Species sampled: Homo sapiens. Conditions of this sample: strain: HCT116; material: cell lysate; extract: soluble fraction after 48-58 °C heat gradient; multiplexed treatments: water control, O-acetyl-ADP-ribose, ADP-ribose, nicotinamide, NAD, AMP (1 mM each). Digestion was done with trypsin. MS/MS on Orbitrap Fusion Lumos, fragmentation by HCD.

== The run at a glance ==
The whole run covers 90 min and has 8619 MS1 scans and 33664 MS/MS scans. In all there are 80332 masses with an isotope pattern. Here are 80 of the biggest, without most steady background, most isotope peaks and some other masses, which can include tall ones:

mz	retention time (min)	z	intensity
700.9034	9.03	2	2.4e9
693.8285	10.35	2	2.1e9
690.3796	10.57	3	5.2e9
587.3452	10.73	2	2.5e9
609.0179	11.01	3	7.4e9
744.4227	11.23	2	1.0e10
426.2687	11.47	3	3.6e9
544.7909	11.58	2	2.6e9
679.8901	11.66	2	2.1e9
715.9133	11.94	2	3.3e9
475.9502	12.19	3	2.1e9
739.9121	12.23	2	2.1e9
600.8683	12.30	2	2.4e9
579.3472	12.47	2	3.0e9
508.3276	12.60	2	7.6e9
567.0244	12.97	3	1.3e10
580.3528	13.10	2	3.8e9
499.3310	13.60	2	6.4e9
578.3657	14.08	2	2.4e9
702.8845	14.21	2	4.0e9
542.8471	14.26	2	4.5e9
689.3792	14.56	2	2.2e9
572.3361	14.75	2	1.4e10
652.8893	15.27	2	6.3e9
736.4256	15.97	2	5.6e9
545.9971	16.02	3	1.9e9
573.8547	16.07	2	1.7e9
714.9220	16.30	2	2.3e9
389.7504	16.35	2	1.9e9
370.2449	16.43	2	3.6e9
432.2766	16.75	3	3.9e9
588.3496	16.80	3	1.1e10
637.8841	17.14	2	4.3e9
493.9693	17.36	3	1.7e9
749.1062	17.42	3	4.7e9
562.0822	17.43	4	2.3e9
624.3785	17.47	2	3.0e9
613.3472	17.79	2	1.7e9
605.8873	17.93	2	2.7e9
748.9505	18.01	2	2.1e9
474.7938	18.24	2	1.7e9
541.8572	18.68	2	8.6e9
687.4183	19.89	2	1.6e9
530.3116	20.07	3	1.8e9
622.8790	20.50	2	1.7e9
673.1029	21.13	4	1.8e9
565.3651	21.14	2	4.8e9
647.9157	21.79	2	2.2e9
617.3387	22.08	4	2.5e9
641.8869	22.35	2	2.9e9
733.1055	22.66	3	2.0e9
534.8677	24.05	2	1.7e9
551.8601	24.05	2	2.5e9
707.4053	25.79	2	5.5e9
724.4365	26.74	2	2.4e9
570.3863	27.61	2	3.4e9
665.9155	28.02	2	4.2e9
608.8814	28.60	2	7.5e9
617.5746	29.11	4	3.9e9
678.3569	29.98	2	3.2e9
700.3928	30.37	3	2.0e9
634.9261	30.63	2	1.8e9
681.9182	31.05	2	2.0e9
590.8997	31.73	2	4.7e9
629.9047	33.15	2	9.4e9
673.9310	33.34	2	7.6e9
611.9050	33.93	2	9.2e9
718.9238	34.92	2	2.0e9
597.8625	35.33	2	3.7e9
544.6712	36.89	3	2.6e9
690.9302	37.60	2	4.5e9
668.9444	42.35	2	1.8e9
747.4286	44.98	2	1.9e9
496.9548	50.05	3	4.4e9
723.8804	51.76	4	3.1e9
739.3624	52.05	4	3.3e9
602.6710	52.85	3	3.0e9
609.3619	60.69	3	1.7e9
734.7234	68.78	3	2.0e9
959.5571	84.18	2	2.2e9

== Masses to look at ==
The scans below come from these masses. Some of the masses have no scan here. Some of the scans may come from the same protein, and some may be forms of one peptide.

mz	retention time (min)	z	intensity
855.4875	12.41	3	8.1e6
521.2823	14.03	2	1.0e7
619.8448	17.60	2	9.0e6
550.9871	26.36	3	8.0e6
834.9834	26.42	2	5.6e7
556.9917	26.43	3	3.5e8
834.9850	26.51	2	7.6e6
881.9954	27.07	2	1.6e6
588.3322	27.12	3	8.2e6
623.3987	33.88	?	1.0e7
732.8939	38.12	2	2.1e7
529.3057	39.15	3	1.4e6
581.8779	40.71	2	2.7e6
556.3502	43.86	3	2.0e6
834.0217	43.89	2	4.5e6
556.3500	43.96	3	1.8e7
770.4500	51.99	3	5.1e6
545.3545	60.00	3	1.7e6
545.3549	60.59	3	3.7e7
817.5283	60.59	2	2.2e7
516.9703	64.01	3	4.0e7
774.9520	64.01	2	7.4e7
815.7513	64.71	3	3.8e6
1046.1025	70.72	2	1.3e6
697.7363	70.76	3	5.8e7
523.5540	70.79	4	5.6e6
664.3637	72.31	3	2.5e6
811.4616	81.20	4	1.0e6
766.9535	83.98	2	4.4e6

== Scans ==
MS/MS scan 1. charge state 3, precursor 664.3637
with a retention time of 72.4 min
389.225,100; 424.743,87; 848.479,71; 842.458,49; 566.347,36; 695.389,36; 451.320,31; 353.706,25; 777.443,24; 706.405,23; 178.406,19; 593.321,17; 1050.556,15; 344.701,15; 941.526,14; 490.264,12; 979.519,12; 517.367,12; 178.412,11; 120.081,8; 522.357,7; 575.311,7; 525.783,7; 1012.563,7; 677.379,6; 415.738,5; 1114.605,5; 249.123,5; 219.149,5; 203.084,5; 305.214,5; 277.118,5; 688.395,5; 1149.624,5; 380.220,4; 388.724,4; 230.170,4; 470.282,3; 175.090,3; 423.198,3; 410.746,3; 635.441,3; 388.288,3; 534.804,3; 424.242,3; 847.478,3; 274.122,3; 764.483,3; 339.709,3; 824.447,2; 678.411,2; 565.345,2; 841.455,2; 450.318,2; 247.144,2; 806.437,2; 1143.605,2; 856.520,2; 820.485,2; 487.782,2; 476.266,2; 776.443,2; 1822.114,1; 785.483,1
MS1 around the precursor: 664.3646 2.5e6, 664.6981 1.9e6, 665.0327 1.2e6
Proposed peptide: [TMTpro]-GSGSLAAMAVFEDK[TMTpro] [high, 99%]
From: Proteasome subunit beta type-7 (PSMB7, Q99436)
Annotated peaks:
- 451.320: y_1 +K[TMTpro]
- 566.347: y_2 +D
- 695.389: y_3 +E
- 842.458: y_4 +F
- 941.526: y_5 +V
- 1012.563: y_6 +A
- 1143.605: y_7 +M
- 593.321: b_4
- 706.405: b_5 +L
- 777.443: b_6 +A
- 848.479: b_7 +A
- 979.519: b_8 +M
- 1050.556: b_9 +A
- 1149.624: b_10 +V
- 677.379: y_3-H2O
- 824.447: y_4-H2O
- 575.311: b_4-H2O
- 688.395: b_5-H2O
- 678.411: a_5
- 820.485: a_7
- 175.090: int(AM-CO)
- 203.084: int(AM)
- 219.149: int(VF-CO)
- 247.144: int(VF)
- 249.123: int(FE-CO)
- 274.122: int(AAM)
- 277.118: int(FE)
- 120.081: imm F
- 305.214: tag ion

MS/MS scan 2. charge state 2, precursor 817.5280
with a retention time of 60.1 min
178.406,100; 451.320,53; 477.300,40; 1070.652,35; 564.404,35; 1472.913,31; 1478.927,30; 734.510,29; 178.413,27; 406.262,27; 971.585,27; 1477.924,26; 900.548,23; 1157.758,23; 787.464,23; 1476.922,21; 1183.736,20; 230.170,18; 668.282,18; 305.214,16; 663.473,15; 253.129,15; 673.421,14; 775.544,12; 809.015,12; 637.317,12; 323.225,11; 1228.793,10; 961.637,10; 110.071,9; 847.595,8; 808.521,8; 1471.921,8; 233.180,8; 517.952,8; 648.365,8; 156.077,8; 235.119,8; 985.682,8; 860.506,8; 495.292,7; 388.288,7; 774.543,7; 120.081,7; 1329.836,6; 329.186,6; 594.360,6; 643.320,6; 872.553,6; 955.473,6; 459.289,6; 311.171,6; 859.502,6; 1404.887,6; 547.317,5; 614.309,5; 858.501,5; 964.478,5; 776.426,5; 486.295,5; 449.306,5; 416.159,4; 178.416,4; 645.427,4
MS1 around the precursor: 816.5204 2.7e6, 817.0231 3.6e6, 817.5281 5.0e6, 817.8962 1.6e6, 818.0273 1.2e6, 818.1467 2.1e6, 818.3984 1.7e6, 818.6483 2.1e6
Proposed peptide: [TMTpro]-TAPVNIAVIK[TMTpro] [high, 99%]
From: Diphosphomevalonate decarboxylase (MVD, P53602)
Annotated peaks:
- 451.320: y_1 +K[TMTpro]
- 564.404: y_2 +I
- 663.473: y_3 +V
- 734.510: y_4 +A
- 847.595: y_5 +I
- 961.637: y_6 +N
- 1157.758: y_8 +PV
- 1228.793: y_9 +A
- 406.262: b_1 +[TMTpro]-T
- 477.300: b_2 +A
- 673.421: b_4 +PV
- 787.464: b_5 +N
- 900.548: b_6 +I
- 971.585: b_7 +A
- 1070.652: b_8 +V
- 1183.736: b_9 +I
- 459.289: b_2-H2O
- 449.306: a_2
- 645.427: a_4
- 872.553: a_6
- 808.521: precursor-H2O^2+
- 809.015: precursor-NH3^2+
- 311.171: int(PVN)
- 495.292: int(PVNIA)
- 594.360: int(PVNIAV)
- 305.214: tag ion

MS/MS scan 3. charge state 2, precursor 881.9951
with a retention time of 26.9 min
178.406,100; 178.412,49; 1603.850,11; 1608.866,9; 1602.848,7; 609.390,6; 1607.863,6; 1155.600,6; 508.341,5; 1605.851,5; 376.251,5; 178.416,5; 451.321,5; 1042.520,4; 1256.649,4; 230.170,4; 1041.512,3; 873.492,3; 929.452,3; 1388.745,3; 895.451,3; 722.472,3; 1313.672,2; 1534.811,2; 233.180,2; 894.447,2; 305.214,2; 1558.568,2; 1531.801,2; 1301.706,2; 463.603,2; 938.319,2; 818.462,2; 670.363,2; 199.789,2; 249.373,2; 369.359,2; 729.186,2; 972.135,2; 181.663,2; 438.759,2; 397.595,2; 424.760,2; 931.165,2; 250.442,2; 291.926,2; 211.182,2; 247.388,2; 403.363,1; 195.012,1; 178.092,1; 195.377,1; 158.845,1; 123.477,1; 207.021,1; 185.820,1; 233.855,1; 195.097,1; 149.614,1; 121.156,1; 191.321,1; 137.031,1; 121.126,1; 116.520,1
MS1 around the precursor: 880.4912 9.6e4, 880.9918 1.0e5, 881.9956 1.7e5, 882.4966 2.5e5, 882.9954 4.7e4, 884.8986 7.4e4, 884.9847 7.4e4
Proposed peptide: [TMTpro]-ASGGTSEFITGK[TMTpro] [fairly high, 85%]
From: von Willebrand factor A domain-containing protein 5A (VWA5A, O00534)
Annotated peaks:
- 451.321: y_1 +K[TMTpro]
- 508.341: y_2 +G
- 609.390: y_3 +T
- 722.472: y_4 +I
- 376.251: b_1 +[TMTpro]-A
- 894.447: b_7
- 1041.512: b_8 +F
- 305.214: tag ion
- 1042.520: b_8 13C

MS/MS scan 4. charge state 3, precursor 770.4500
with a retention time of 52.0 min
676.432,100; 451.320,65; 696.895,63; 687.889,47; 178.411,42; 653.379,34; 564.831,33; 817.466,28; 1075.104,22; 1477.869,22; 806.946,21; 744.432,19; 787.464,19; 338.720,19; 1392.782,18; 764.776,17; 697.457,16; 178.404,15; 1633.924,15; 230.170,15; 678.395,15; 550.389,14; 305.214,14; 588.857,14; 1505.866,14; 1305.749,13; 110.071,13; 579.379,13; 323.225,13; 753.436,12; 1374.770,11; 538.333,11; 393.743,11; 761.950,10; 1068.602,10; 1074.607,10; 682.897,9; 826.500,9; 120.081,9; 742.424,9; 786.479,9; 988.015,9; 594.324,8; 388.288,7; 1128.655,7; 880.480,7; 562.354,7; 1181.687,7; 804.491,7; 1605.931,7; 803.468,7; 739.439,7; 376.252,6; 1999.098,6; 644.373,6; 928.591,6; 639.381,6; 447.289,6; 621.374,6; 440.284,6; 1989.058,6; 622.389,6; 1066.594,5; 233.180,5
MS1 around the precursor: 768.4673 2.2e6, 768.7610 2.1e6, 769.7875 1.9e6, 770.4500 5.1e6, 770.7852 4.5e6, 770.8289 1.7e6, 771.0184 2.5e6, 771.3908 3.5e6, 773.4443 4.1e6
Proposed peptide: [TMTpro]-K[TMTpro]FEDINQEFVK[TMTpro] [high, 98%]
From: Uveal autoantigen with coiled-coil domains and ankyrin repeats (UACA, Q9BZF9)
Annotated peaks:
- 451.320: y_1 +K[TMTpro]
- 550.389: y_2 +V
- 697.457: y_3 +F
- 826.500: y_4 +E
- 1068.602: y_6 +NQ
- 1181.687: y_7 +I
- 1128.655: b_4
- 564.831: b_4^2+
- 621.374: b_5^2+ +I
- 678.395: b_6^2+ +N
- 742.424: b_7^2+ +Q
- 806.946: b_8^2+ +E
- 880.480: b_9^2+ +F
- 764.776: precursor-NH3^3+
- 120.081: imm F
- 305.214: tag ion
Likely interfering peptide: [TMTpro]-RPVSAIFTESIQPQK[TMTpro] (3+), giving y_2 579.379, y_3 676.432, y_4 804.491, b_6 928.591, b_9 1305.749, b_10 1392.782, b_11 1505.866, b_12 1633.924

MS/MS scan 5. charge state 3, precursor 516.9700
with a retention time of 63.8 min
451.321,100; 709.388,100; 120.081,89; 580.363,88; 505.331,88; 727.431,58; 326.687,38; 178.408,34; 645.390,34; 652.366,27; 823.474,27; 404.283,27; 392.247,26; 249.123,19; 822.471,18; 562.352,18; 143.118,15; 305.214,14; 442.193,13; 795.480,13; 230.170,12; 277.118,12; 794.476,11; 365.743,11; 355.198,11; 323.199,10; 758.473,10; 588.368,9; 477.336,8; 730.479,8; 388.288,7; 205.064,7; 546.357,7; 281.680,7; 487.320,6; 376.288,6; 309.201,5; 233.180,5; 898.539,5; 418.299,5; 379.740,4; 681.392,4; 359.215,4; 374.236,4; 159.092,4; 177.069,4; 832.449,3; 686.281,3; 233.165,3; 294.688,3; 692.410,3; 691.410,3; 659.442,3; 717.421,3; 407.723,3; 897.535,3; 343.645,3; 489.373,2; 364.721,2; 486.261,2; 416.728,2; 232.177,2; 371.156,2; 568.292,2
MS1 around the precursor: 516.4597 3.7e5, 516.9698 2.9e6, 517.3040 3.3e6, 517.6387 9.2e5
Proposed peptide: [TMTpro]-SLGM[Oxidation]IFEK[TMTpro] [high, 99%]
From: Ornithine transcarbamylase, mitochondrial (OTC, P00480)
Annotated peaks:
- 451.321: y_1 +K[TMTpro]
- 580.363: y_2 +E
- 727.431: y_3 +F
- 392.247: b_1 +[TMTpro]-S
- 505.331: b_2 +L
- 562.352: b_3 +G
- 709.388: b_4 +M[Oxidation]
- 822.471: b_5 +I
- 281.680: y_2-H2O^2+
- 487.320: b_2-H2O
- 645.390: b_4-CH4SO
- 758.473: b_5-CH4SO
- 477.336: a_2
- 681.392: a_4
- 794.476: a_5
- 177.069: int(GM[Oxidation]-CO)
- 205.064: int(GM[Oxidation])
- 249.123: int(FE-CO)
- 277.118: int(FE)
- 120.081: imm F
- 305.214: tag ion

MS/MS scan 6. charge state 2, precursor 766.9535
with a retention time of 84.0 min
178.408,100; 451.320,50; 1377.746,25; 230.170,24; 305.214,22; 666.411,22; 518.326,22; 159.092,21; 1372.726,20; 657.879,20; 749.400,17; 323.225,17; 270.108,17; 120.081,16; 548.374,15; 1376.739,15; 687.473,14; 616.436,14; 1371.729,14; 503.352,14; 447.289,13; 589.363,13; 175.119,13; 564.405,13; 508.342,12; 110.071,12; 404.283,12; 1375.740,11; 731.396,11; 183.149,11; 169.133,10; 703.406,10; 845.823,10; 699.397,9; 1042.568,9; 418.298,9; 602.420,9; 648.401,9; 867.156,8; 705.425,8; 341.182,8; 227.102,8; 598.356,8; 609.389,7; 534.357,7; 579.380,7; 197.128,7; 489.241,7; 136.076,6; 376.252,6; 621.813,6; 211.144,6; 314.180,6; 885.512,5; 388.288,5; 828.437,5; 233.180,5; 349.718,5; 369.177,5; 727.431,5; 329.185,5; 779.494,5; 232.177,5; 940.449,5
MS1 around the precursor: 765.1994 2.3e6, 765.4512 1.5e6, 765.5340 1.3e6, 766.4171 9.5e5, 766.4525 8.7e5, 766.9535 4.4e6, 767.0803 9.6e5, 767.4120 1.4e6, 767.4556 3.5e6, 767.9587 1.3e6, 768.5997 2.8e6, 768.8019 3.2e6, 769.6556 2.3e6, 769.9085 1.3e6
Proposed peptide: [TMTpro]-SLGMIFEK[TMTpro] [fairly high, 90%]
From: Ornithine transcarbamylase, mitochondrial (OTC, P00480)
Annotated peaks:
- 451.320: y_1 +K[TMTpro]
- 727.431: y_3 +FE
- 534.357: a_3
- 120.081: imm F
- 305.214: tag ion

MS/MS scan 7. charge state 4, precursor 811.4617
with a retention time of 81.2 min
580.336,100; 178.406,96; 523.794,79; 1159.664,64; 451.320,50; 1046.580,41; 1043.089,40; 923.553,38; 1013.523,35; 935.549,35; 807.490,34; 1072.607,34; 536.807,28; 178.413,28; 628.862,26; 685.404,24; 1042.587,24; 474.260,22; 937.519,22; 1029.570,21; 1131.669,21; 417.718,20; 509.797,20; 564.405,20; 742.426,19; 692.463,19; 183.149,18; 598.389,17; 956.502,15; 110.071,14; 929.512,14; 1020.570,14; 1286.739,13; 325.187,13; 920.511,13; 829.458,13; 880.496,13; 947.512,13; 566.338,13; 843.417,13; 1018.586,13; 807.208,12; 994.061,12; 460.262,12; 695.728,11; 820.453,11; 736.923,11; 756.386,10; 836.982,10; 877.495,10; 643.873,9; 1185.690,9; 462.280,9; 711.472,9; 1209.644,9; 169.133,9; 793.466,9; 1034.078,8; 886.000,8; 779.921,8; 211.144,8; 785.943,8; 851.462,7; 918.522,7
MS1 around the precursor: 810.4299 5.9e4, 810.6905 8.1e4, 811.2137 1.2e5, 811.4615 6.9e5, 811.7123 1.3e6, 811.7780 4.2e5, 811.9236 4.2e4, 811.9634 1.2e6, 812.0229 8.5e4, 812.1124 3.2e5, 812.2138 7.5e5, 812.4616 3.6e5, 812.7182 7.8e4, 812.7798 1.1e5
Proposed peptide: [TMTpro]-RDEELVLPINSSLSVTLHQDQLK[TMTpro] [high, 99%]
From: Diphosphomevalonate decarboxylase (MVD, P53602)
Annotated peaks:
- 451.320: y_1 +K[TMTpro]
- 564.405: y_2 +L
- 692.463: y_3 +Q
- 807.490: y_4 +D
- 935.549: y_5 +Q
- 1072.607: y_6 +H
- 536.807: y_6^2+
- 1185.690: y_7 +L
- 1286.739: y_8 +T
- 643.873: y_8^2+
- 736.923: y_10^2+ +SV
- 793.466: y_11^2+ +L
- 836.982: y_12^2+ +S
- 880.496: y_13^2+ +S
- 937.519: y_14^2+ +N
- 994.061: y_15^2+ +I
- 1042.587: y_16^2+ +P
- 417.718: b_4^2+
- 947.512: b_5 +L
- 474.260: b_5^2+
- 1046.580: b_6 +V
- 523.794: b_6^2+
- 1159.664: b_7 +L
- 580.336: b_7^2+
- 628.862: b_8^2+ +P
- 685.404: b_9^2+ +I
- 742.426: b_10^2+ +N
- 785.943: b_11^2+ +S
- 829.458: b_12^2+ +S
- 886.000: b_13^2+ +L
- 929.512: b_14^2+ +S
- 1029.570: b_16^2+ +VT
- 918.522: y_5-NH3
- 1034.078: y_16-NH3^2+
- 820.453: b_12-H2O^2+
- 920.511: b_14-H2O^2+
- 1020.570: b_16-H2O^2+
- 1018.586: a_6
- 1131.669: a_7
- 807.208: precursor-NH3^4+
- 183.149: int(LP-CO)
- 211.144: int(LP)
- 325.187: int(PIN)
- 110.071: imm H
- 1043.089: y_16^2+ 13C

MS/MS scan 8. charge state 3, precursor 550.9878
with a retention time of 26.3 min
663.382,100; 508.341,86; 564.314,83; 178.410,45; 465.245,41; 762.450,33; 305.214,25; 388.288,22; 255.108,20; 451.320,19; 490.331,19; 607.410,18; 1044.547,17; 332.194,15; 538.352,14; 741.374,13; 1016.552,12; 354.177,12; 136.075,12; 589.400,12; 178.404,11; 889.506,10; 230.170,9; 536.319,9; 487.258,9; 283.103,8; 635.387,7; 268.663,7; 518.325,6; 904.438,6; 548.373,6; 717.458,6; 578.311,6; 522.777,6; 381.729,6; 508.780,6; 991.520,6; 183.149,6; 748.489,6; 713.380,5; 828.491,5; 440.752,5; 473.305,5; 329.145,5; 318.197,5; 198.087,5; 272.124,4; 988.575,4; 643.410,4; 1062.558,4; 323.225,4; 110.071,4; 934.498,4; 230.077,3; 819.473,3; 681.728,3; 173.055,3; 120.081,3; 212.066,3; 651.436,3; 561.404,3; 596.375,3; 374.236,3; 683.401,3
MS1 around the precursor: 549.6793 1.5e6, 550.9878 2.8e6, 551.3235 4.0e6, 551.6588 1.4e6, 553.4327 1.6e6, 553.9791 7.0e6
Proposed peptide: unidentified

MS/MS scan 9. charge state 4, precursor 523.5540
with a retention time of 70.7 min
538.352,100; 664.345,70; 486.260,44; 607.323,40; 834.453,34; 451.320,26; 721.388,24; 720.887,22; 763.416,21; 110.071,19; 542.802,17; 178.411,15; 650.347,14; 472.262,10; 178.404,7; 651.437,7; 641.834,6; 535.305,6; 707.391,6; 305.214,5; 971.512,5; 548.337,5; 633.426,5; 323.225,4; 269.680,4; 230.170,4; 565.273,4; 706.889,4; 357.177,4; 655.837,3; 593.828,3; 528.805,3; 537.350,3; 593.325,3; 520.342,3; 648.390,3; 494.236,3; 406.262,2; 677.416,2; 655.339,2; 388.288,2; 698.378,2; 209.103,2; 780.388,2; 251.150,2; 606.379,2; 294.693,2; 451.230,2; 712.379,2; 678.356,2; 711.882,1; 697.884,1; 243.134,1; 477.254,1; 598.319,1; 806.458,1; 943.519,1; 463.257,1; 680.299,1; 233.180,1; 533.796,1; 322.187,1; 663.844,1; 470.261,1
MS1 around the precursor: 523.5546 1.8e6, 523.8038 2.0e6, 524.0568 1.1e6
Proposed peptide: [TMTpro]-TELDAHLENLLSK[TMTpro] [high, 99%]
From: Endophilin-B1 (SH3GLB1, Q9Y371)
Annotated peaks:
- 451.320: y_1 +K[TMTpro]
- 538.352: y_2 +S
- 269.680: y_2^2+
- 651.437: y_3 +L
- 406.262: b_1 +[TMTpro]-T
- 535.305: b_2 +E
- 648.390: b_3 +L
- 763.416: b_4 +D
- 834.453: b_5 +A
- 971.512: b_6 +H
- 486.260: b_6^2+
- 542.802: b_7^2+ +L
- 607.323: b_8^2+ +E
- 664.345: b_9^2+ +N
- 720.887: b_10^2+ +L
- 520.342: y_2-H2O
- 633.426: y_3-H2O
- 477.254: b_6-H2O^2+
- 533.796: b_7-H2O^2+
- 598.319: b_8-H2O^2+
- 655.339: b_9-H2O^2+
- 655.837: b_9-NH3^2+
- 711.882: b_10-H2O^2+
- 712.379: b_10-NH3^2+
- 806.458: a_5
- 943.519: a_6
- 209.103: int(AH)
- 243.134: int(EL)
- 251.150: int(HL)
- 322.187: int(AHL)
- 357.177: int(LEN)
- 451.230: int(AHLE)
- 470.261: int(LENL)
- 494.236: int(HLEN)
- 110.071: imm H
- 305.214: tag ion
- 721.388: b_10^2+ 13C

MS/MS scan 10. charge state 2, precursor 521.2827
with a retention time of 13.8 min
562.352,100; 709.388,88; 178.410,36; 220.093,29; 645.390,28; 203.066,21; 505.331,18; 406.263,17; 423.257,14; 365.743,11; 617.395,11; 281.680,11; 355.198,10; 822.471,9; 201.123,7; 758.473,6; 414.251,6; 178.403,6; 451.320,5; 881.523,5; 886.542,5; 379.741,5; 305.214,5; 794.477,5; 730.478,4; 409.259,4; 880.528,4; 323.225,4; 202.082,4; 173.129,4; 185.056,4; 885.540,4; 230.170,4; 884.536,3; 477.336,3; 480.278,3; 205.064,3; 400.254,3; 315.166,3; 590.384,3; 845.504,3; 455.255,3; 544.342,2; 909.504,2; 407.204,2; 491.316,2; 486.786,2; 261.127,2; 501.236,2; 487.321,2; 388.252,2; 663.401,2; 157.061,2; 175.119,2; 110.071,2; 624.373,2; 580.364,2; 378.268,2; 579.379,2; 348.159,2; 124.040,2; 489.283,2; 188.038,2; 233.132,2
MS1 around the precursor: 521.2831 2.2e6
Proposed peptide: [TMTpro]-TVGM[Oxidation]LSN [high, 99%]
From: V-type proton ATPase catalytic subunit A (ATP6V1A, P38606)
Annotated peaks:
- 220.093: y_2 +SN
- 406.263: b_1 +[TMTpro]-T
- 505.331: b_2 +V
- 562.352: b_3 +G
- 709.388: b_4 +M[Oxidation]
- 822.471: b_5 +L
- 909.504: b_6 +S
- 202.082: y_2-H2O
- 203.066: y_2-NH3
- 315.166: y_3-H2O
- 487.321: b_2-H2O
- 544.342: b_3-H2O
- 645.390: b_4-CH4SO
- 758.473: b_5-CH4SO
- 845.504: b_6-CH4SO
- 378.268: a_1
- 477.336: a_2
- 794.477: a_5
- 489.283: precursor-CH4SO^2+
- 173.129: int(LS-CO)
- 201.123: int(LS)
- 205.064: int(GM[Oxidation])
- 233.132: int(M[Oxidation]L-CO)
- 261.127: int(M[Oxidation]L)
- 348.159: int(M[Oxidation]LS)
- 305.214: tag ion

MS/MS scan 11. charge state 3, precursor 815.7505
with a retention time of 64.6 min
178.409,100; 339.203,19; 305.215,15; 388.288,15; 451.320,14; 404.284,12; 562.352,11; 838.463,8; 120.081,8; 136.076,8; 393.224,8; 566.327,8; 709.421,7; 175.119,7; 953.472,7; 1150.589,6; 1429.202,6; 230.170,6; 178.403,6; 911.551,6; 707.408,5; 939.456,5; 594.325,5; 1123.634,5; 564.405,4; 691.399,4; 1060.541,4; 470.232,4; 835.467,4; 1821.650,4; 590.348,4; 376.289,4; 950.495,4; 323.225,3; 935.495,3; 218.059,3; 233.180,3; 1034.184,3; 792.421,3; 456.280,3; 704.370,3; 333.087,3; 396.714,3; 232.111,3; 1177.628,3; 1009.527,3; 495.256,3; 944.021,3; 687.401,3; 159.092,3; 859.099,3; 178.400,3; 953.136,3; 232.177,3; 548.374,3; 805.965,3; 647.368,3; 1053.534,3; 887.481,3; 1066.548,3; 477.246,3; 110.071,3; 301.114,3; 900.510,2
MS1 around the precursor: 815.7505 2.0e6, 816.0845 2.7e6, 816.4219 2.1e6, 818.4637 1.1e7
Proposed peptide: [TMTpro]-FGGPEM[Oxidation]YGYPDPSYLK[TMTpro] [fairly high, 90%]
From: E3 ubiquitin-protein ligase DTX3L (DTX3L, Q8TDB6)
Annotated peaks:
- 451.320: y_1 +K[TMTpro]
- 564.405: y_2 +L
- 911.551: y_5 +PSY
- 456.280: y_5^2+
- 1123.634: y_7 +PD
- 566.327: b_3 +[TMTpro]-FGG
- 792.421: b_5 +PE
- 939.456: b_6 +M[Oxidation]
- 120.081: imm F
- 136.076: imm Y
- 305.215: tag ion

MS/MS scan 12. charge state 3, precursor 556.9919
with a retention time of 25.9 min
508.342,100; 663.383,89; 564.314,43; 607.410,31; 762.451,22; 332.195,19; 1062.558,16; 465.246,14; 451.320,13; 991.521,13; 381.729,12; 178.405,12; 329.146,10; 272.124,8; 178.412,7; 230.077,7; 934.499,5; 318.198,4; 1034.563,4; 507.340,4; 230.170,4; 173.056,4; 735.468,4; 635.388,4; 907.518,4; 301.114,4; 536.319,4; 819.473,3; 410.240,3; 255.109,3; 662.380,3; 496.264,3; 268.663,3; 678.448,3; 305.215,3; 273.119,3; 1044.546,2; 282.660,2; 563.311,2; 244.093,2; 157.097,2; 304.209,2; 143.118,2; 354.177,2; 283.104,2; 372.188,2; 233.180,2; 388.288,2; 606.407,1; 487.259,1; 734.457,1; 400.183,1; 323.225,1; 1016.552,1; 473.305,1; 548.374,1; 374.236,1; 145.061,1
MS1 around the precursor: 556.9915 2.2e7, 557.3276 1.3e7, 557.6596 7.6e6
Proposed peptide: [TMTpro]-C[Carbamidomethyl]VVVGDGAVGK[TMTpro] [high, 99%]
From: Cell division control protein 42 homolog (CDC42, P60953) (or a close relative)
Annotated peaks:
- 451.320: y_1 +K[TMTpro]
- 508.342: y_2 +G
- 607.410: y_3 +V
- 304.209: y_3^2+
- 678.448: y_4 +A
- 735.468: y_5 +G
- 907.518: y_7 +GD
- 465.246: b_1 +[TMTpro]-C[Carbamidomethyl]
- 564.314: b_2 +V
- 663.383: b_3 +V
- 762.451: b_4 +V
- 819.473: b_5 +G
- 934.499: b_6 +D
- 991.521: b_7 +G
- 1062.558: b_8 +A
- 1044.546: b_8-H2O
- 536.319: a_2
- 635.388: a_3
- 734.457: a_4
- 1034.563: a_8
- 145.061: int(GD-CO)
- 157.097: int(VG)
- 173.056: int(GD)
- 230.077: int(GDG)
- 244.093: int(DGA)
- 272.124: int(VGD)
- 301.114: int(GDGA)
- 329.146: int(VGDG)
- 305.215: tag ion

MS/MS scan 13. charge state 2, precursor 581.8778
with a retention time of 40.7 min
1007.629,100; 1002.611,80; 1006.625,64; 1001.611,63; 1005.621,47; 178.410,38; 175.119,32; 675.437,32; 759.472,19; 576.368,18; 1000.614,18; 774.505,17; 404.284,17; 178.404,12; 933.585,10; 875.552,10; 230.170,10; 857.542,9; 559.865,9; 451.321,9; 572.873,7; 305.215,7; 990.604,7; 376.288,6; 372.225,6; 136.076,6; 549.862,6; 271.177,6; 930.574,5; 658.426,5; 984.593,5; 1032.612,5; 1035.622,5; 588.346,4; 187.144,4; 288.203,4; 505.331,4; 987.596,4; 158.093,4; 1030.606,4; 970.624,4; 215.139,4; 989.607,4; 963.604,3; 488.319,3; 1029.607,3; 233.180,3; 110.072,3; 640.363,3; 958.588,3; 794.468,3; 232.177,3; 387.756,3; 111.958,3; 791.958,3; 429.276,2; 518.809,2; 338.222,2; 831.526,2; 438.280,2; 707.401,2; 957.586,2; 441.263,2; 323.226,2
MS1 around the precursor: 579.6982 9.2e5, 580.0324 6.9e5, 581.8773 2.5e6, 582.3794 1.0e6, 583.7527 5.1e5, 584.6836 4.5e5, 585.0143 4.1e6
Proposed peptide: [TMTpro]-VTAVVTLR [high, 99%]
From: Malonate--CoA ligase ACSF3, mitochondrial (ACSF3, Q4G176)
Annotated peaks:
- 175.119: y_1 +R
- 288.203: y_2 +L
- 488.319: y_4 +VT
- 658.426: y_6 +AV
- 759.472: y_7 +T
- 404.284: b_1 +[TMTpro]-V
- 505.331: b_2 +T
- 576.368: b_3 +A
- 675.437: b_4 +V
- 774.505: b_5 +V
- 875.552: b_6 +T
- 158.093: y_1-NH3
- 271.177: y_2-NH3
- 372.225: y_3-NH3
- 857.542: b_6-H2O
- 970.624: b_7-H2O
- 376.288: a_1
- 572.873: precursor-H2O^2+
- 305.215: tag ion

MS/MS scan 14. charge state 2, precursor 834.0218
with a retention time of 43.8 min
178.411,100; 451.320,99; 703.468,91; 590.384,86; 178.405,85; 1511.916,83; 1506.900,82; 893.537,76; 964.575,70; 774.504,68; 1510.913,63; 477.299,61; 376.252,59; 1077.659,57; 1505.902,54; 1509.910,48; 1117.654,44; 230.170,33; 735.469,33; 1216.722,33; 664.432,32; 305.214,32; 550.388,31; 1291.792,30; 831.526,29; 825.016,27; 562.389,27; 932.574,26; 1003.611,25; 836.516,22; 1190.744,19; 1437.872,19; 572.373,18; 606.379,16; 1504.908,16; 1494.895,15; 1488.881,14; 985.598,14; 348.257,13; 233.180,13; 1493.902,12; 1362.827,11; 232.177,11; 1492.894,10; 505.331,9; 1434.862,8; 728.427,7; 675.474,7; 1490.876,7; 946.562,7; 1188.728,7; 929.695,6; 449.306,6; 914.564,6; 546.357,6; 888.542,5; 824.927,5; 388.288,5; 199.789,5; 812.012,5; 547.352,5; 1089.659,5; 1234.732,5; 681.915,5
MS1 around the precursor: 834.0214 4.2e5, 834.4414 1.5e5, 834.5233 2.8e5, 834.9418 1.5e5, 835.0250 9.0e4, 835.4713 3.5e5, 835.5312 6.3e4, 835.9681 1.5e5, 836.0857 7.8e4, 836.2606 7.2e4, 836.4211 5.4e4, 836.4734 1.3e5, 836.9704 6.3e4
Proposed peptide: [TMTpro]-ATILAGTANVK[TMTpro] [high, 99%]
From: Golgin subfamily A member 5 (GOLGA5, Q8TBA6)
Annotated peaks:
- 451.320: y_1 +K[TMTpro]
- 550.388: y_2 +V
- 664.432: y_3 +N
- 735.469: y_4 +A
- 836.516: y_5 +T
- 893.537: y_6 +G
- 964.575: y_7 +A
- 1077.659: y_8 +L
- 1190.744: y_9 +I
- 1291.792: y_10 +T
- 376.252: b_1 +[TMTpro]-A
- 477.299: b_2 +T
- 590.384: b_3 +I
- 703.468: b_4 +L
- 774.504: b_5 +A
- 831.526: b_6 +G
- 932.574: b_7 +T
- 1003.611: b_8 +A
- 1117.654: b_9 +N
- 1216.722: b_10 +V
- 946.562: y_7-H2O
- 572.373: b_3-H2O
- 914.564: b_7-H2O
- 985.598: b_8-H2O
- 348.257: a_1
- 449.306: a_2
- 562.389: a_3
- 675.474: a_4
- 1089.659: a_9
- 1188.728: a_10
- 825.016: precursor-H2O^2+
- 305.214: tag ion

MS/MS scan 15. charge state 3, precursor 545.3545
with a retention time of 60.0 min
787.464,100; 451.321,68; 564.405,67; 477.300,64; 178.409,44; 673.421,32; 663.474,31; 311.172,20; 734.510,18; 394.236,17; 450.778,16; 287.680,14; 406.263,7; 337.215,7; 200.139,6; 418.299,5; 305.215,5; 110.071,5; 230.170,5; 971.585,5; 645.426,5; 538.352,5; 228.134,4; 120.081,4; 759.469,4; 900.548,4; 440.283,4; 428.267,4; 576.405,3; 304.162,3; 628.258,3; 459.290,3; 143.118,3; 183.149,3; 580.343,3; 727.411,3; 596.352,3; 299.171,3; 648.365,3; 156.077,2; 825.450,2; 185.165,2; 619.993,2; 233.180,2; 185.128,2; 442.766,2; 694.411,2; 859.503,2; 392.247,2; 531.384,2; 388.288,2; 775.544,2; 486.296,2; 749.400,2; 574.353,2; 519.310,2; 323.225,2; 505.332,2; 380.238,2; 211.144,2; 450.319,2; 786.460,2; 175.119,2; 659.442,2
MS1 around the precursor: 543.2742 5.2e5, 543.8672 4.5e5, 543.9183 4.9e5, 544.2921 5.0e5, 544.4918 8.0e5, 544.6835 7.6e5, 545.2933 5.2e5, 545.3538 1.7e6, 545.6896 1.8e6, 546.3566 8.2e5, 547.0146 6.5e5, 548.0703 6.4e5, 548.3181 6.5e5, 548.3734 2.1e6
Same neutral mass as scan 2, at another charge and at about the same time. Shared peaks include scan 2's b_4, b_5, b_6, b_7, y_1, y_2, y_3 and y_4.
Proposed peptide: [TMTpro]-TAPVNIAVIK[TMTpro] [high, 99%]
From: Diphosphomevalonate decarboxylase (MVD, P53602)
Annotated peaks:
- 451.321: y_1 +K[TMTpro]
- 564.405: y_2 +I
- 663.474: y_3 +V
- 734.510: y_4 +A
- 406.263: b_1 +[TMTpro]-T
- 477.300: b_2 +A
- 574.353: b_3 +P
- 673.421: b_4 +V
- 787.464: b_5 +N
- 900.548: b_6 +I
- 971.585: b_7 +A
- 459.290: b_2-H2O
- 645.426: a_4
- 759.469: a_5
- 185.128: int(IA)
- 200.139: int(NI-CO)
- 228.134: int(NI)
- 299.171: int(NIA)
- 311.172: int(PVN)
- 305.215: tag ion

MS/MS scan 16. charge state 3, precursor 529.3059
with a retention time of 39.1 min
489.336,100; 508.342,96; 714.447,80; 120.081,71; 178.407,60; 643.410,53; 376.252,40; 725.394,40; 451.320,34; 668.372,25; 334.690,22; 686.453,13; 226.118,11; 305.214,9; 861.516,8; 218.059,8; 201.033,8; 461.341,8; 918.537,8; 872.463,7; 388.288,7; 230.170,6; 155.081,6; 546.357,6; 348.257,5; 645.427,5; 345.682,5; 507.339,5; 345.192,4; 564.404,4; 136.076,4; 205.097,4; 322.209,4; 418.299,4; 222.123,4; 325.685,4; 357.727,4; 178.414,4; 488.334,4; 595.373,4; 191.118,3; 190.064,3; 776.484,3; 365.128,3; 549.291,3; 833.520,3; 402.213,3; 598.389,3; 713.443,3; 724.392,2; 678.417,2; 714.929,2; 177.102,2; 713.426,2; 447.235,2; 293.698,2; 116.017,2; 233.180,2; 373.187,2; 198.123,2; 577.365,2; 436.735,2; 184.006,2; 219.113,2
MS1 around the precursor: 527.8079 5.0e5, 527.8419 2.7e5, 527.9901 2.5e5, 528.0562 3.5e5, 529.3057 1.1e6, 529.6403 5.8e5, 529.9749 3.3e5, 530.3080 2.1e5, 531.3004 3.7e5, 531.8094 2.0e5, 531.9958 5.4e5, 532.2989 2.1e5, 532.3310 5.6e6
Proposed peptide: [TMTpro]-AIPGAFGC[Carbamidomethyl]GK[TMTpro] [high, 99%]
From: V-type proton ATPase catalytic subunit A (ATP6V1A, P38606)
Annotated peaks:
- 451.320: y_1 +K[TMTpro]
- 508.342: y_2 +G
- 668.372: y_3 +C[Carbamidomethyl]
- 334.690: y_3^2+
- 725.394: y_4 +G
- 872.463: y_5 +F
- 436.735: y_5^2+
- 549.291: y_8^2+ +PGA
- 376.252: b_1 +[TMTpro]-A
- 489.336: b_2 +I
- 643.410: b_4 +PG
- 714.447: b_5 +A
- 861.516: b_6 +F
- 918.537: b_7 +G
- 348.257: a_1
- 461.341: a_2
- 686.453: a_5
- 833.520: a_6
- 155.081: int(PG)
- 177.102: int(FG-CO)
- 190.064: int(GC[Carbamidomethyl]-CO)
- 191.118: int(AF-CO)
- 205.097: int(FG)
- 218.059: int(GC[Carbamidomethyl])
- 219.113: int(AF)
- 226.118: int(PGA)
- 365.128: int(FGC[Carbamidomethyl])
- 373.187: int(PGAF)
- 120.081: imm F
- 305.214: tag ion

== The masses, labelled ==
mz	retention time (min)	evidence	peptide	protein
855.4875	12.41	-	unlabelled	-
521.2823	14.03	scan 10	[TMTpro]-TVGM[Oxidation]LSN	ATP6V1A
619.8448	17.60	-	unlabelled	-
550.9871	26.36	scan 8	unlabelled	-
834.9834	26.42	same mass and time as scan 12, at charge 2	[TMTpro]-C[Carbamidomethyl]VVVGDGAVGK[TMTpro]	CDC42 (or a close relative)
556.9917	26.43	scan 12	[TMTpro]-C[Carbamidomethyl]VVVGDGAVGK[TMTpro]	CDC42 (or a close relative)
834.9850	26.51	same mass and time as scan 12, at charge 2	[TMTpro]-C[Carbamidomethyl]VVVGDGAVGK[TMTpro]	CDC42 (or a close relative)
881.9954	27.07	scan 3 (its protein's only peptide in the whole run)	[TMTpro]-ASGGTSEFITGK[TMTpro]	VWA5A (rests on one peptide)
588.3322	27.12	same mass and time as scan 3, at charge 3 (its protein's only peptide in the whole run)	[TMTpro]-ASGGTSEFITGK[TMTpro]	VWA5A (rests on one peptide)
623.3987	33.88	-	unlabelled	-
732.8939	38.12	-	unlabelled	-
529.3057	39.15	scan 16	[TMTpro]-AIPGAFGC[Carbamidomethyl]GK[TMTpro]	ATP6V1A
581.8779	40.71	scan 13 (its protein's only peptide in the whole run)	[TMTpro]-VTAVVTLR	ACSF3 (rests on one peptide)
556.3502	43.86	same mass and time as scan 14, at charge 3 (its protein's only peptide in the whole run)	[TMTpro]-ATILAGTANVK[TMTpro]	GOLGA5 (rests on one peptide)
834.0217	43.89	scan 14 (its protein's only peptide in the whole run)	[TMTpro]-ATILAGTANVK[TMTpro]	GOLGA5 (rests on one peptide)
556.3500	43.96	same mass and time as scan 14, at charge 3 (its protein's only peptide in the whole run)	[TMTpro]-ATILAGTANVK[TMTpro]	GOLGA5 (rests on one peptide)
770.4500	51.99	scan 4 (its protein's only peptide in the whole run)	[TMTpro]-K[TMTpro]FEDINQEFVK[TMTpro]	UACA (rests on one peptide)
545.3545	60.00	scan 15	[TMTpro]-TAPVNIAVIK[TMTpro]	MVD
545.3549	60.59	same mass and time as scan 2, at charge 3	[TMTpro]-TAPVNIAVIK[TMTpro]	MVD
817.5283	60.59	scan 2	[TMTpro]-TAPVNIAVIK[TMTpro]	MVD
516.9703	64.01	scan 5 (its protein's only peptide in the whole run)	[TMTpro]-SLGM[Oxidation]IFEK[TMTpro]	OTC (rests on one peptide)
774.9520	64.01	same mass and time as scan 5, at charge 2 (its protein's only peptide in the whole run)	[TMTpro]-SLGM[Oxidation]IFEK[TMTpro]	OTC (rests on one peptide)
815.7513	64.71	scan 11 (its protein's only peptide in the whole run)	[TMTpro]-FGGPEM[Oxidation]YGYPDPSYLK[TMTpro]	DTX3L (rests on one peptide)
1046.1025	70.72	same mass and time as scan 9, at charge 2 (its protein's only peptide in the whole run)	[TMTpro]-TELDAHLENLLSK[TMTpro]	SH3GLB1 (rests on one peptide)
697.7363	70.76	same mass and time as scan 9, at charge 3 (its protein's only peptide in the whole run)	[TMTpro]-TELDAHLENLLSK[TMTpro]	SH3GLB1 (rests on one peptide)
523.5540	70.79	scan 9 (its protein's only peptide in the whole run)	[TMTpro]-TELDAHLENLLSK[TMTpro]	SH3GLB1 (rests on one peptide)
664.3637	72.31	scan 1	[TMTpro]-GSGSLAAMAVFEDK[TMTpro]	PSMB7
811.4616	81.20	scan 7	[TMTpro]-RDEELVLPINSSLSVTLHQDQLK[TMTpro]	MVD
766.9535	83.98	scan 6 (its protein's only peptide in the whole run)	[TMTpro]-SLGMIFEK[TMTpro]	OTC (rests on one peptide)

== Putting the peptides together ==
- Scans 2, 7 and 15: 2 peptides of Diphosphomevalonate decarboxylase (MVD, P53602). These scans cover residues 13-22 and 27-49 of its 400 residues.
- Scans 10 and 16: 2 peptides of V-type proton ATPase catalytic subunit A (ATP6V1A, P38606). These scans cover residues 247-256 and 537-543 of its 617 residues.